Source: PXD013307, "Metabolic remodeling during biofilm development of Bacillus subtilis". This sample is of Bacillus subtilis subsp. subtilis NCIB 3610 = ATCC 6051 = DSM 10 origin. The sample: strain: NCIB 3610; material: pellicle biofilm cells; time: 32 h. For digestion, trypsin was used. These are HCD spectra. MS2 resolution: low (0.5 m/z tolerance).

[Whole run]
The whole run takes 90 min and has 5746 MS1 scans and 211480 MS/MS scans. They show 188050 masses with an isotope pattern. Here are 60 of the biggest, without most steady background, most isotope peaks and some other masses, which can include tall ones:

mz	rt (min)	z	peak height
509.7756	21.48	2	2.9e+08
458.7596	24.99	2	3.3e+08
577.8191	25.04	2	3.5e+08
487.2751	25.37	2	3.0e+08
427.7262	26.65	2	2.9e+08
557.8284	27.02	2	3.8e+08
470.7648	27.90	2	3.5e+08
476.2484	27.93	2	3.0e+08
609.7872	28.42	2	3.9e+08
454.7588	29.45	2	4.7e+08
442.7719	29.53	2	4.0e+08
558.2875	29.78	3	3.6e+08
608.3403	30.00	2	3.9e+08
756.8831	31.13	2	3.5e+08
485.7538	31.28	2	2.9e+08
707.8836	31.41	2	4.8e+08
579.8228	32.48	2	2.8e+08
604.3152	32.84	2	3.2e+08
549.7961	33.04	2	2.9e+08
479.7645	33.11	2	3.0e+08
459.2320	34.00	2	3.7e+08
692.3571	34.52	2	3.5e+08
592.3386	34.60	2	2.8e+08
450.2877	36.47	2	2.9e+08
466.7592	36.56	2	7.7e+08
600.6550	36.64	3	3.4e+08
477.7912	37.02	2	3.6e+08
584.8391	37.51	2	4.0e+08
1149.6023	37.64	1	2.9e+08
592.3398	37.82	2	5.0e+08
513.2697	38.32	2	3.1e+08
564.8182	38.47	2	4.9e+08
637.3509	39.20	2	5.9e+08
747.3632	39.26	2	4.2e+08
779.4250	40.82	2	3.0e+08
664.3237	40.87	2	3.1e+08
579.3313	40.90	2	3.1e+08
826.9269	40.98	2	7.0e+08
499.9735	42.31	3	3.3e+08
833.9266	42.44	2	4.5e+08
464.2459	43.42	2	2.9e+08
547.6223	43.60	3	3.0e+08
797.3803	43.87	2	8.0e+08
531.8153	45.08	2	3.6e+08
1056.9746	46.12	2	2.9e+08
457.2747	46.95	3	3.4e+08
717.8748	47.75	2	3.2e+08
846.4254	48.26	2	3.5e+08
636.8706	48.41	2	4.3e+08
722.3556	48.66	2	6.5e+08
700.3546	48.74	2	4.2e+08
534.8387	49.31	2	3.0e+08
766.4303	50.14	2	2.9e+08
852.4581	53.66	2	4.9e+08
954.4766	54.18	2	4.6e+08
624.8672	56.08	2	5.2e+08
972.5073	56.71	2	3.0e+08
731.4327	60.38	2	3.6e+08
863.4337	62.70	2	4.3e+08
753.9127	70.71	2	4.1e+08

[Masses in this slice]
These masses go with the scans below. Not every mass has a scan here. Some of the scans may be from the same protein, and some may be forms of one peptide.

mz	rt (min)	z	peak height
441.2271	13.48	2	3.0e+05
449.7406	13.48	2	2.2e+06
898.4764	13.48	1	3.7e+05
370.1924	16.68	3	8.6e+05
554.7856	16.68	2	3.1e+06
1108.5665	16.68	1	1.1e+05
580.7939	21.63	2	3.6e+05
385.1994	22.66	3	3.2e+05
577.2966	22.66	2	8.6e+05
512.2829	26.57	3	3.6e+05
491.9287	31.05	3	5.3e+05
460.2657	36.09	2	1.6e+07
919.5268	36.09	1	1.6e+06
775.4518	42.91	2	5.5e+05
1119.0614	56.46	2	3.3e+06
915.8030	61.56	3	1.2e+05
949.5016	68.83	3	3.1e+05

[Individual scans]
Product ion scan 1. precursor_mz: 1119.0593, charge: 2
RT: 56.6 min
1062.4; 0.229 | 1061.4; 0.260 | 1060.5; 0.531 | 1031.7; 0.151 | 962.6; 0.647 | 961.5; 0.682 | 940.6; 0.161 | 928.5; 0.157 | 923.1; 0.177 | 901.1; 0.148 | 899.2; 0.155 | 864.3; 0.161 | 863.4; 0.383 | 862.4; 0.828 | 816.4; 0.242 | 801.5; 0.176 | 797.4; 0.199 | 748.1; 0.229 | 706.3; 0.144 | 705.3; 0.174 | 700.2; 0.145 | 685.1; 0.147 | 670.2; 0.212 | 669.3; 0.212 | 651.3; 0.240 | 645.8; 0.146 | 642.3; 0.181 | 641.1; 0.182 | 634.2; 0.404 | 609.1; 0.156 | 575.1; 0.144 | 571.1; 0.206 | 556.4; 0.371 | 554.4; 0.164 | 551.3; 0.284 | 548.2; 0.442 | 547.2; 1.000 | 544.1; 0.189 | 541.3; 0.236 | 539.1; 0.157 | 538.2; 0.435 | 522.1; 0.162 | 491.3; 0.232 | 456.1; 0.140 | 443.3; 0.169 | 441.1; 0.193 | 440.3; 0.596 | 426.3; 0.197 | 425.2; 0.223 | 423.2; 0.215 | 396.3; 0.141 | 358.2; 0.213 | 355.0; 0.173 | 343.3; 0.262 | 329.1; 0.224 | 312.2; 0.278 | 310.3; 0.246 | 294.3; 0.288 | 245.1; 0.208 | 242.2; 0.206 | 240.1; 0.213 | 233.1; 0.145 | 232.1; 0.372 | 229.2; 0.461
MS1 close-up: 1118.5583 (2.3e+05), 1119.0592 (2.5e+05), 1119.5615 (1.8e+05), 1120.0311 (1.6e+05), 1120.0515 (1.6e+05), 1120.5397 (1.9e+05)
Peak assignments: y2 +GR (232.1); y5 +PFA (547.2); y6 +S (634.2); y8 +NN (862.4); y9 +V (961.5); y10 +V (1060.5); b2 +ID (229.2); b3 +E (358.2); b5 +PT (556.4); b6 +L (669.3); b7 +Q (797.4); b8 +M (928.5); b5-H2O (538.2); b6-H2O (651.3); b5-H2O isotope (539.1); y5 isotope (548.2); y8 isotope (863.4); y10 isotope (1061.4)
Matches:
- IDEPTLQMTFVVNNSPFAGR via the M+1 peak, 0.90
Source protein: Large ribosomal subunit assembly factor BipA (bipA, O07631)

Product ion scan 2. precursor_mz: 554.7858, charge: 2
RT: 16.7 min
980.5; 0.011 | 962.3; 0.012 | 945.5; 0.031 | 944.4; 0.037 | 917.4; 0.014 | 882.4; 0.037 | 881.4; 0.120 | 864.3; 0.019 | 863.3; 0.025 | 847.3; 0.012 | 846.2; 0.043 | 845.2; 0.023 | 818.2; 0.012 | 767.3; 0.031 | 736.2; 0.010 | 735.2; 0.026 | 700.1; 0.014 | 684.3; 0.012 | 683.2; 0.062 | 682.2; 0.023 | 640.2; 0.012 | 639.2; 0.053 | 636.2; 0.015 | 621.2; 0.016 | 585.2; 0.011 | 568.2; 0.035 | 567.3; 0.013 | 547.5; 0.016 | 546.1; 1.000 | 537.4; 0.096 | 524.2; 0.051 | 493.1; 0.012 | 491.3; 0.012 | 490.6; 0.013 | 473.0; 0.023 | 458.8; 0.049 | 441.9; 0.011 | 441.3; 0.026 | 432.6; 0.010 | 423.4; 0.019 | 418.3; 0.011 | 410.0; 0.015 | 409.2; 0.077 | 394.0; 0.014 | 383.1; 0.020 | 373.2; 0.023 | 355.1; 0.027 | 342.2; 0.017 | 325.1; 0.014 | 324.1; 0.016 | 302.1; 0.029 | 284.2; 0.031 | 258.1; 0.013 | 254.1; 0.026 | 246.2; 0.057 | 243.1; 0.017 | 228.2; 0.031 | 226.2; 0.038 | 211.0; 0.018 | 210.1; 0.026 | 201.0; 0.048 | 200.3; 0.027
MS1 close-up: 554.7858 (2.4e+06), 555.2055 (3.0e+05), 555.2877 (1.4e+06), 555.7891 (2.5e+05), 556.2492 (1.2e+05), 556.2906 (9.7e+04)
Peak assignments: y2 +VK (246.2); y3 +Y (409.2); y4 +D (524.2); y5 +D (639.2); y6 +K (767.3); y7 +N (881.4); y7 2+ (441.3); b2-H2O (210.1); b5-NH3 (568.2); b6-H2O (682.2); b6-NH3 (683.2); b8-H2O (944.4); p-H2O 2+ (546.1); y3 isotope (410.0); y5 isotope (640.2); b6-NH3 isotope (684.3); y7 isotope (882.4)
Matches:
- QVNKDDYVK, 0.99
Source protein: Bifunctional protein GlmU (glmU, P14192)

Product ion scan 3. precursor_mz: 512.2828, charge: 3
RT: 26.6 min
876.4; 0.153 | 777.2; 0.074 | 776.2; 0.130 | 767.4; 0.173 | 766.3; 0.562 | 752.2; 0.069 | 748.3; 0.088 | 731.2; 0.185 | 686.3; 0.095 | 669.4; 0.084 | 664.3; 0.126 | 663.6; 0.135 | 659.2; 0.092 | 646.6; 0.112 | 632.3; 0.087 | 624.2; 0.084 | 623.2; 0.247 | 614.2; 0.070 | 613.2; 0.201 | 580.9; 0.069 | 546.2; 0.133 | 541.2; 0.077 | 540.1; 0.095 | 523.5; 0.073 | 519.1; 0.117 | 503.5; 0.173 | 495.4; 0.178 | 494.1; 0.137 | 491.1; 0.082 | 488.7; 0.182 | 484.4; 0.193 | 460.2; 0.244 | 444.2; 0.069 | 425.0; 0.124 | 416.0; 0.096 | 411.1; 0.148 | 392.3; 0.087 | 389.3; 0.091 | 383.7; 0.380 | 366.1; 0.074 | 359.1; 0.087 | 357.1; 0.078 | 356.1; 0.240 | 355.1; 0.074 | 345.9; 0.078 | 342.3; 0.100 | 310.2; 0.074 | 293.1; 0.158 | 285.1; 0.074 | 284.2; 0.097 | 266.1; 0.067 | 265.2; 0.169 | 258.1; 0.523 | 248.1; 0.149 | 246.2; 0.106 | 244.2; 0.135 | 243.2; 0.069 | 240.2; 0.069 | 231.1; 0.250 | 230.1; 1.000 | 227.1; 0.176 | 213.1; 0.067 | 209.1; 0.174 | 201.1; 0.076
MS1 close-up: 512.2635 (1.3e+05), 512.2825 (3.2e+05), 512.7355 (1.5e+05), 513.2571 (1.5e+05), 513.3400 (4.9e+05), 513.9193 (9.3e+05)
Peak assignments: y2 +VK (246.2); y5 +GNE (546.2); y6 +I (659.2); y12 2+ (664.3); b2 +AH (209.1); b6 2+ (345.9); b7 2+ +S (389.3); b8 +V (876.4); b9 2+ +I (495.4); b11 2+ +GN (580.9); b4-H2O (460.2)
Matches:
- AHIRPDSVIGNEVK, 0.99
Source protein: Bifunctional protein GlmU (glmU, P14192)

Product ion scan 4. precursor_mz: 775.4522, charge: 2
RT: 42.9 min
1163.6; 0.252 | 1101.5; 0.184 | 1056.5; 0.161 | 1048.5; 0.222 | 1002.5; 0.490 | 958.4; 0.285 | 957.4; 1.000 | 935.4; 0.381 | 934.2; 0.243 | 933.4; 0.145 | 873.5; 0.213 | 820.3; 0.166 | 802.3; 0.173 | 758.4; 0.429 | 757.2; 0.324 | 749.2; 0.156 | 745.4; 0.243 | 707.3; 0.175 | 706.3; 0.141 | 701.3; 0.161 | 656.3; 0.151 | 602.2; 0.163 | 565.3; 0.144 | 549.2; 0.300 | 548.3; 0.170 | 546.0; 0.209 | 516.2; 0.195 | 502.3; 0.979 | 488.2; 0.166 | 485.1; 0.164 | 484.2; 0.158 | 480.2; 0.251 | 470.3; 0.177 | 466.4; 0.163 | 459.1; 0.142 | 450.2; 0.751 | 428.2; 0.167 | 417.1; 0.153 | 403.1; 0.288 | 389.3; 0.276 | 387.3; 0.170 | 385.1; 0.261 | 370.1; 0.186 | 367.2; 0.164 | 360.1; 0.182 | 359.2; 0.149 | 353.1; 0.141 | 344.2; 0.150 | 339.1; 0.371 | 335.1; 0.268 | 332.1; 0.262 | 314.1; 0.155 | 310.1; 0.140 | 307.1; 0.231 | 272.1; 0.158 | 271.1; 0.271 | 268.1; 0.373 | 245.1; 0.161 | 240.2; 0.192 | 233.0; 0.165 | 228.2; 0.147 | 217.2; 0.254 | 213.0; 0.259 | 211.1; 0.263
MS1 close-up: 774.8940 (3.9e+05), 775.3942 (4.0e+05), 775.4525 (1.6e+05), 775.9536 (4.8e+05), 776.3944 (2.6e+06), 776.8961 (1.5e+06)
Peak assignments: y5 (502.3); y10 (957.4); y11 +V (1056.5); b11 (1048.5); y2-NH3 (217.2); y4-H2O (387.3); y5-H2O (484.2); a5 (466.4); y10 isotope (958.4)
Matches:
- LLGPIVPGTTVPNGSK, 0.30
Source protein: Citrate/2-methylcitrate dehydratase (mmgE, P45859), if the peptide is right

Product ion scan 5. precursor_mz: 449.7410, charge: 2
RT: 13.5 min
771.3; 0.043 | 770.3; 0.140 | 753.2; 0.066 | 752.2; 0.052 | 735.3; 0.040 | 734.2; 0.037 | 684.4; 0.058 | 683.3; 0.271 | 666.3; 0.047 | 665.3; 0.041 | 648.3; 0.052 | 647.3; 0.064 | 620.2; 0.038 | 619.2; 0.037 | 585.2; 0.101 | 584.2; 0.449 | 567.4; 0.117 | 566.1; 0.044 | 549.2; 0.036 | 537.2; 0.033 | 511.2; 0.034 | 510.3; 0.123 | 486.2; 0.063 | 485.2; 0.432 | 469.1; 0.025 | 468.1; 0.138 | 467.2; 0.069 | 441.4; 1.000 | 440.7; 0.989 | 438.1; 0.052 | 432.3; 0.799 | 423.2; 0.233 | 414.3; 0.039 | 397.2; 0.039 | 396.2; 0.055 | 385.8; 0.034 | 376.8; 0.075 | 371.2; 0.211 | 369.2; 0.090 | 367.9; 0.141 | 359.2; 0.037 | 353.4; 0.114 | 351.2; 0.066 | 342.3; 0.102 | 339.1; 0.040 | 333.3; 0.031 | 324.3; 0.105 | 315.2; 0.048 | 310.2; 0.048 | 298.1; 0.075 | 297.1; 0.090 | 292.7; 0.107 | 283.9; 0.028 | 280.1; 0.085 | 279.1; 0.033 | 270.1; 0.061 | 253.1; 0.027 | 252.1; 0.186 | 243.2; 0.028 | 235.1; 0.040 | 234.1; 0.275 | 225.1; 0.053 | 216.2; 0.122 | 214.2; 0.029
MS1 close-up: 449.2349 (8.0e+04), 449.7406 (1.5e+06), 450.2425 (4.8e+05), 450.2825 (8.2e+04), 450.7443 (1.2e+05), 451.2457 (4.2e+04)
Peak assignments: y2 +SK (234.1); y3 +H (371.2); y4 +N (485.2); y5 +V (584.2); y5 2+ (292.7); y6 +V (683.3); y6 2+ (342.3); y7 +S (770.3); b3 +QSV (315.2); b4 +V (414.3); y4-H2O (467.2); y4-NH3 (468.1); y6-NH3 (666.3); b3-H2O (297.1); b4-H2O (396.2); b5-H2O (510.3); b6-H2O (647.3); b7-H2O (734.2); b7-NH3 (735.3); b2 or y2-H2O (216.2); p-H2O 2+ (440.7); y4-NH3 isotope (469.1); y4 isotope (486.2); y5 isotope (585.2); y6 isotope (684.4); y7 isotope (771.3)
Matches:
- QSVVNHSK, 0.99
Source protein: Bifunctional protein GlmU (glmU, P14192)

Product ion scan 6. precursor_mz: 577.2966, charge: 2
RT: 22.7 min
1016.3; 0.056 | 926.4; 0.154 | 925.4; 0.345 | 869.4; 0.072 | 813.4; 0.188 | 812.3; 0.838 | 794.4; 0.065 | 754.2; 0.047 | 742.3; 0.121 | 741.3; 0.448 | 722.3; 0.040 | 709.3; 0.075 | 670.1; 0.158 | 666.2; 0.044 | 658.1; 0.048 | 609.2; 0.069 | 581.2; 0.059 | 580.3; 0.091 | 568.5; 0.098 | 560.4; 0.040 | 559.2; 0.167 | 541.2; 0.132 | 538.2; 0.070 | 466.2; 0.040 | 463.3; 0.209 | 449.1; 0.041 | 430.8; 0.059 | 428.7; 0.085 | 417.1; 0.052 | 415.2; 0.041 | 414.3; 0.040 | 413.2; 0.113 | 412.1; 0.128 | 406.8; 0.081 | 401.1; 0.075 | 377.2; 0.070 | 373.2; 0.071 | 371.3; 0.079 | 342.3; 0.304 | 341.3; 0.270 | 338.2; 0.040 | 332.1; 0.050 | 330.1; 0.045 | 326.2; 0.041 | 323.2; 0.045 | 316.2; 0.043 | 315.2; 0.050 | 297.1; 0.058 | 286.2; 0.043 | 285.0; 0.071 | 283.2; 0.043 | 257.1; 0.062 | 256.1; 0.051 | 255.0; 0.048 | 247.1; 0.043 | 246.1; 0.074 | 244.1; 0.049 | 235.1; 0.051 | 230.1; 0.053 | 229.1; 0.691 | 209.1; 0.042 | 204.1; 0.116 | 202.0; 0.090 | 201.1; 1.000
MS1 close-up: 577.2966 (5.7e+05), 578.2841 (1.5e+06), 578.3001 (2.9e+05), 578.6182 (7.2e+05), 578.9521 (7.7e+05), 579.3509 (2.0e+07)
Peak assignments: y2 +GK (204.1); y3 +H (341.3); y4 +A (412.1); y5 +E (541.2); y6 +E (670.1); y7 +A (741.3); y7 2+ (371.3); y8 +A (812.3); y8 2+ (406.8); y9 +I (925.4); y9 2+ (463.3); b2 +DI (229.1); b3 +I (342.3); b8 (813.4); y3-H2O (323.2); y8-H2O (794.4); b5-H2O (466.2); a2 (201.1); p-H2O 2+ (568.5); y9 isotope (926.4)
Matches:
- DIIAAEEAHGK, 0.99
Source protein: Uncharacterized protein YoyE (yoyE, C0H432)

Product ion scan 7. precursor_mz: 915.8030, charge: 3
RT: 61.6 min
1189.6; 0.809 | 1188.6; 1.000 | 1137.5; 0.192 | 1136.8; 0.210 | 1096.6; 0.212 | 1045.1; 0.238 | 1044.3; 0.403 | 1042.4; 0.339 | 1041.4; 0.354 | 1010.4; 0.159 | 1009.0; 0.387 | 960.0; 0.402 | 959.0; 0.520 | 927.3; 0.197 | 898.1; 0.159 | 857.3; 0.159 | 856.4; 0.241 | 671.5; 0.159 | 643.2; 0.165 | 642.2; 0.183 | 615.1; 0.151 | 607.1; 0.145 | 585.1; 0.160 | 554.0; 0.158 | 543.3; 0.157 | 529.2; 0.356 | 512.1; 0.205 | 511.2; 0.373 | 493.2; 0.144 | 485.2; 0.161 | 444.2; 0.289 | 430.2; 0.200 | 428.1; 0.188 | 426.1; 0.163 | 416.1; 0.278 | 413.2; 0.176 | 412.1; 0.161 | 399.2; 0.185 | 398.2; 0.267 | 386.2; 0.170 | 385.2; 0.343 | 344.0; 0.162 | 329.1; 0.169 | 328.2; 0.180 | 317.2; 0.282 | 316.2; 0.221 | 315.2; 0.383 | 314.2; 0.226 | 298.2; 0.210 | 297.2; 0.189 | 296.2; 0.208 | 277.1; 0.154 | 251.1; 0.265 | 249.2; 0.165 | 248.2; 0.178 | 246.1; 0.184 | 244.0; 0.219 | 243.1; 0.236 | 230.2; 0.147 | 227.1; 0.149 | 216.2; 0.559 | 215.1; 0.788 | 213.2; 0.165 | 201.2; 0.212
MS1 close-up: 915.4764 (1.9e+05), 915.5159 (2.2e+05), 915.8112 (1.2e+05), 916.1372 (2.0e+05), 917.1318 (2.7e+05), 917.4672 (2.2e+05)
Peak assignments: no assignments
Matches: unknown

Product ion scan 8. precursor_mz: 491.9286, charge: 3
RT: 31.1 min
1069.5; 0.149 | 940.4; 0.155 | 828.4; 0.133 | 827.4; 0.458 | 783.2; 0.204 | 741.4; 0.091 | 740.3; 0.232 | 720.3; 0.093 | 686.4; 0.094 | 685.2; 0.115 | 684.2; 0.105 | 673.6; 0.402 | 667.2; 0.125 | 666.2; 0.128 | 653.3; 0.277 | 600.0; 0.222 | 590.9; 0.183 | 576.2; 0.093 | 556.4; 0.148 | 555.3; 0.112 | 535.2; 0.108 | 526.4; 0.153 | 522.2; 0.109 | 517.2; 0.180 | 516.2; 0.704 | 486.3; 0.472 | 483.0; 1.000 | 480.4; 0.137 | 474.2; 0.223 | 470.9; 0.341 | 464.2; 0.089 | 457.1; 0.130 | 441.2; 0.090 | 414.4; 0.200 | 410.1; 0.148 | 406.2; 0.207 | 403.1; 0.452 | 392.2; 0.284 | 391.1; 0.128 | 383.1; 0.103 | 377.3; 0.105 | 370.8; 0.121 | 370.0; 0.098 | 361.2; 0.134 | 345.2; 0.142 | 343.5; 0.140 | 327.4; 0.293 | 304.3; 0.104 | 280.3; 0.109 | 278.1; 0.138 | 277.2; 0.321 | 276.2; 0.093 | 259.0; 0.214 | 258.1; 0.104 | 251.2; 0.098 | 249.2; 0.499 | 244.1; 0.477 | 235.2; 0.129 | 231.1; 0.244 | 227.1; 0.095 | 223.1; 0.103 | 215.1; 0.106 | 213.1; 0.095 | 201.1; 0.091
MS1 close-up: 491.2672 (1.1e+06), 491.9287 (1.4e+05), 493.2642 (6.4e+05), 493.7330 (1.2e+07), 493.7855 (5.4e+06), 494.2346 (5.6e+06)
Peak assignments: no assignments
Matches: unassigned

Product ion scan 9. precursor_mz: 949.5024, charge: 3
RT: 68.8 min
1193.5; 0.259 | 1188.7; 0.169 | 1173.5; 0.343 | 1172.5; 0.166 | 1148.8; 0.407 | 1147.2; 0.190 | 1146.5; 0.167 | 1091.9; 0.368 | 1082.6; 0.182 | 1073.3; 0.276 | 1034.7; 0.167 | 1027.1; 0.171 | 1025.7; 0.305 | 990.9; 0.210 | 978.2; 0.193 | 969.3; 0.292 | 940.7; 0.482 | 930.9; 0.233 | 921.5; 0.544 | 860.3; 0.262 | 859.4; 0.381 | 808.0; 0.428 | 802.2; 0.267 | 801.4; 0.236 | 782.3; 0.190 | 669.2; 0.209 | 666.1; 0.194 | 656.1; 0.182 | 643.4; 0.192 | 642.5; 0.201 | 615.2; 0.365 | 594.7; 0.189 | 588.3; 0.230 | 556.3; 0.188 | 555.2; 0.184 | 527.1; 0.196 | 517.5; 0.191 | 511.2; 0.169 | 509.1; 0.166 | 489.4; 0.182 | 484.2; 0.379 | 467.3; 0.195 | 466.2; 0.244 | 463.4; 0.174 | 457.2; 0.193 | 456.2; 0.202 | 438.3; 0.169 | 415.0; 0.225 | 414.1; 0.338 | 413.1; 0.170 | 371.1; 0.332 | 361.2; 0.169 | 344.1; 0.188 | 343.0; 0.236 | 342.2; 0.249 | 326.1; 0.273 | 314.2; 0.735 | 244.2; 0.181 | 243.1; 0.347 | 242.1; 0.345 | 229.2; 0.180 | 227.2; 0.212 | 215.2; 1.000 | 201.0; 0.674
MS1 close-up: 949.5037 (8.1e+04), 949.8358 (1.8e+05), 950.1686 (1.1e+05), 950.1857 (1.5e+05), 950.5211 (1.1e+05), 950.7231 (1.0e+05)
Peak assignments: y7 (802.2); y8 +G (859.4); y10 +TL (1073.3); y11 +D (1188.7); y11 2+ (594.7); y18 2+ (940.7); y19 2+ +T (990.9); y22 2+ +EAY (1172.5); b2 +EI (243.1); b3-H2O (326.1); b4-H2O (413.1); y8 isotope (860.3)
Matches:
- EITSAEAYTTAGHVLLDTLGC[+57.0215]GILALR via the M+1 peak, 0.90
Source protein: Citrate/2-methylcitrate dehydratase (mmgE, P45859)

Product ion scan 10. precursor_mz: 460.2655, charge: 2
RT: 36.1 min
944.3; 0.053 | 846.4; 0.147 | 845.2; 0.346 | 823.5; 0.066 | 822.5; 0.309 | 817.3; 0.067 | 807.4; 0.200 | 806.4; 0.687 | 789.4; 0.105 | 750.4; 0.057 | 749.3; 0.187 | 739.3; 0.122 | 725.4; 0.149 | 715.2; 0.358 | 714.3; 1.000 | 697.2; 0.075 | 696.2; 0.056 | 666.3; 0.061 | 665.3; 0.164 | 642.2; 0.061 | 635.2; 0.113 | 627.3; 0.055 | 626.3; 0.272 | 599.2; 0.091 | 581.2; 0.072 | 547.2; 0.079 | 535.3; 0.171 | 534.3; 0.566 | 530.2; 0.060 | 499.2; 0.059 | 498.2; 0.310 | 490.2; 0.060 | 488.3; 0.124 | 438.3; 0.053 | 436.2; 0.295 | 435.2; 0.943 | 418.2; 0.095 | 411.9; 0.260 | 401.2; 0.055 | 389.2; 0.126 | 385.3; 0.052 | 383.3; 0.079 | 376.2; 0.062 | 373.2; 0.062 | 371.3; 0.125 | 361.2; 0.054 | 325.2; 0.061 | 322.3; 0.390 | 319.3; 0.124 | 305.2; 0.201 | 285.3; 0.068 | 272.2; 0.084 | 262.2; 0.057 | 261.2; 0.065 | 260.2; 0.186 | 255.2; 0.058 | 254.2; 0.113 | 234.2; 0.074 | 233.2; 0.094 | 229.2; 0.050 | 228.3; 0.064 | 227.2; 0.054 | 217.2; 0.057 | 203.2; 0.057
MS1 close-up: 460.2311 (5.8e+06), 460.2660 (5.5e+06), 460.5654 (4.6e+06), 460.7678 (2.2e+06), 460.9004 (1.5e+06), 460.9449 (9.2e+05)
Peak assignments: y2 +IK (260.2); y3 +E (389.2); y4 +V (488.3); y5 +F (635.2); y6 +N (749.3); y7 +G (806.4); b3 +IGN (285.3); y7-NH3 (789.4); b6-H2O (642.2); y6 isotope (750.4); y7 isotope (807.4)
Matches:
- IGNFVEIK, 0.90
Source protein: Bifunctional protein GlmU (glmU, P14192)

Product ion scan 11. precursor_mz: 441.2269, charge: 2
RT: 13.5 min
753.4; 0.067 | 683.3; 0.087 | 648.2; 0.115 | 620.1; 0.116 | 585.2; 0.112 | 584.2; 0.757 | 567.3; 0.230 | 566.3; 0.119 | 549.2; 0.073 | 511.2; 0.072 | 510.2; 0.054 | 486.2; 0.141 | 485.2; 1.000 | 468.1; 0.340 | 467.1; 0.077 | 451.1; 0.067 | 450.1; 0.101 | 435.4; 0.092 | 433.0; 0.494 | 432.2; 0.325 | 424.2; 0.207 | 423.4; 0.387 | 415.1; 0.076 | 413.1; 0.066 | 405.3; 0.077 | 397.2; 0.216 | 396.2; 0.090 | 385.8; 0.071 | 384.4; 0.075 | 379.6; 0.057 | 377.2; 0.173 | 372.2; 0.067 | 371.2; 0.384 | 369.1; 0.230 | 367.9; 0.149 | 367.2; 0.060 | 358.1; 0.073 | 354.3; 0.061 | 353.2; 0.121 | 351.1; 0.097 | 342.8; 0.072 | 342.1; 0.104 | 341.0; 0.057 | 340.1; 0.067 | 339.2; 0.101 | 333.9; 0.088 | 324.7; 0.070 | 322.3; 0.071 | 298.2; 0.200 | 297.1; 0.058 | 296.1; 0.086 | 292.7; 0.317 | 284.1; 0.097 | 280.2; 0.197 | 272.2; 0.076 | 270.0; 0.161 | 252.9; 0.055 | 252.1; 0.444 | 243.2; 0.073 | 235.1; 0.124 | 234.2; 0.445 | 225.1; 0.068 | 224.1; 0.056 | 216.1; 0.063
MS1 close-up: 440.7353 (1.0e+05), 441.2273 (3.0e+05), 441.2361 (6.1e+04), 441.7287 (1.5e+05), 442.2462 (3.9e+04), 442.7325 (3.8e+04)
Compared with scan 5, this peptide measures about 17.03 Da lighter. Shared peaks include scan 5's y2, y3, y4, y5, y5 2+, y6 and y6 2+. Moved by the same mass: that scan's b3 to 298.2, b4 to 397.2.
Peak assignments: y2 +SK (234.2); y3 +H (371.2); y4 +N (485.2); y5 +V (584.2); y5 2+ (292.7); y6 +V (683.3); y6 2+ (342.1); b3 +[-17.0265]-QSV (298.2); b4 +V (397.2); b5 +N (511.2); b6 +H (648.2); y2-H2O (216.1); y3-H2O (353.2); y4-H2O (467.1); y5-H2O (566.3); y5-NH3 (567.3); y7-NH3 (753.4); b3-H2O (280.2); a3 (270.0); p-H2O 2+ (432.2); p-NH3 2+ (433.0); y3 isotope (372.2); y4 isotope (486.2); y5 isotope (585.2)
Matches:
- [-17.0265]-QSVVNHSK, 0.99
Source protein: Bifunctional protein GlmU (glmU, P14192)

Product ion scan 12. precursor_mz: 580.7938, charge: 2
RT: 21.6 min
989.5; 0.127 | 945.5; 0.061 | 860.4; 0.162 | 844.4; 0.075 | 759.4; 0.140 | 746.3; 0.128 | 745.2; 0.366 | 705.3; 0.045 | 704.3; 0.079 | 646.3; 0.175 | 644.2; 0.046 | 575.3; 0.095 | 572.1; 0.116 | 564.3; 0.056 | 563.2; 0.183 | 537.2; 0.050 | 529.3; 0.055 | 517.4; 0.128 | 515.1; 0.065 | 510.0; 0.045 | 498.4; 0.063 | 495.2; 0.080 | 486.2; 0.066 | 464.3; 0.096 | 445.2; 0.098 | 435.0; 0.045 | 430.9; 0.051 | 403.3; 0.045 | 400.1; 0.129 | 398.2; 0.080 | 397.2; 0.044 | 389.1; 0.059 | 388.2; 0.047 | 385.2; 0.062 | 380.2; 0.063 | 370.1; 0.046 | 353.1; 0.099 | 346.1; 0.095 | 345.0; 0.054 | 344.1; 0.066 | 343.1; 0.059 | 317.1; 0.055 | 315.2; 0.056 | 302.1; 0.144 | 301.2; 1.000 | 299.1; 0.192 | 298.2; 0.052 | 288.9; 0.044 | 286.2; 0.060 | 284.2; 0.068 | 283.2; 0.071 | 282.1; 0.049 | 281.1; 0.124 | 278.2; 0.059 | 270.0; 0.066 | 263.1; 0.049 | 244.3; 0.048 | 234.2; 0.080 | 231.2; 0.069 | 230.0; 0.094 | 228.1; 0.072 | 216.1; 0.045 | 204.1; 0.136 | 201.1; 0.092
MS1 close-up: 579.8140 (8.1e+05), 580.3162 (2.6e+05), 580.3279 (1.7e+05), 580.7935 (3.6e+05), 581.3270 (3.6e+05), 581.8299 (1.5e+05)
Peak assignments: y2 +GK (204.1); y3 +P (301.2); y4 +V (400.1); y5 +D (515.1); y6 +E (644.2); y7 +T (745.2); y8 +V (844.4); y9 +T (945.5); b3 +AGS (216.1); b4 +T (317.1); b6 +VT (517.4); b7 +E (646.3); b9 +DV (860.4); y3-H2O (283.2); y9-H2O 2+ (464.3); b4-H2O (299.1); b5-H2O (398.2); a5 (388.2); p-H2O 2+ (572.1); y7 isotope (746.3)
Matches:
- AGSTVTEDVPGK, 0.99
Source protein: Bifunctional protein GlmU (glmU, P14192)

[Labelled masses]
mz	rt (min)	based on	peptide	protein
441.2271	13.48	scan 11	[-17.0265]-QSVVNHSK	glmU
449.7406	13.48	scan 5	QSVVNHSK	glmU
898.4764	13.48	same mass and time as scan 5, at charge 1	QSVVNHSK	glmU
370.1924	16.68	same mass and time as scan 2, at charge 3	QVNKDDYVK	glmU
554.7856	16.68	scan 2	QVNKDDYVK	glmU
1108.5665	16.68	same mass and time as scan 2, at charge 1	QVNKDDYVK	glmU
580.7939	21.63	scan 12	AGSTVTEDVPGK	glmU
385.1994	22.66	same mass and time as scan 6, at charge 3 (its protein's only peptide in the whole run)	DIIAAEEAHGK	yoyE (rests on one peptide)
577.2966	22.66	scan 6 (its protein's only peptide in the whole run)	DIIAAEEAHGK	yoyE (rests on one peptide)
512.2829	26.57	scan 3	AHIRPDSVIGNEVK	glmU
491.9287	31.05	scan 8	unknown	-
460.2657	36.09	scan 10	IGNFVEIK	glmU
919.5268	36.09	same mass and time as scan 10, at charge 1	IGNFVEIK	glmU
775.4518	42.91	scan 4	LLGPIVPGTTVPNGSK (only a guess)	mmgE, if the peptide is right
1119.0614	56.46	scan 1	IDEPTLQMTFVVNNSPFAGR via the M+1 peak	bipA
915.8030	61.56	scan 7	unknown	-
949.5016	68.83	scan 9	EITSAEAYTTAGHVLLDTLGC[+57.0215]GILALR via the M+1 peak	mmgE

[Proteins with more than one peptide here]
- Scans 2, 3, 5, 10, 11 and 12: 5 peptides of Bifunctional protein GlmU (glmU, P14192). These scans cover residues 312-319, 330-351, 423-434 and 443-451 of its 456 residues.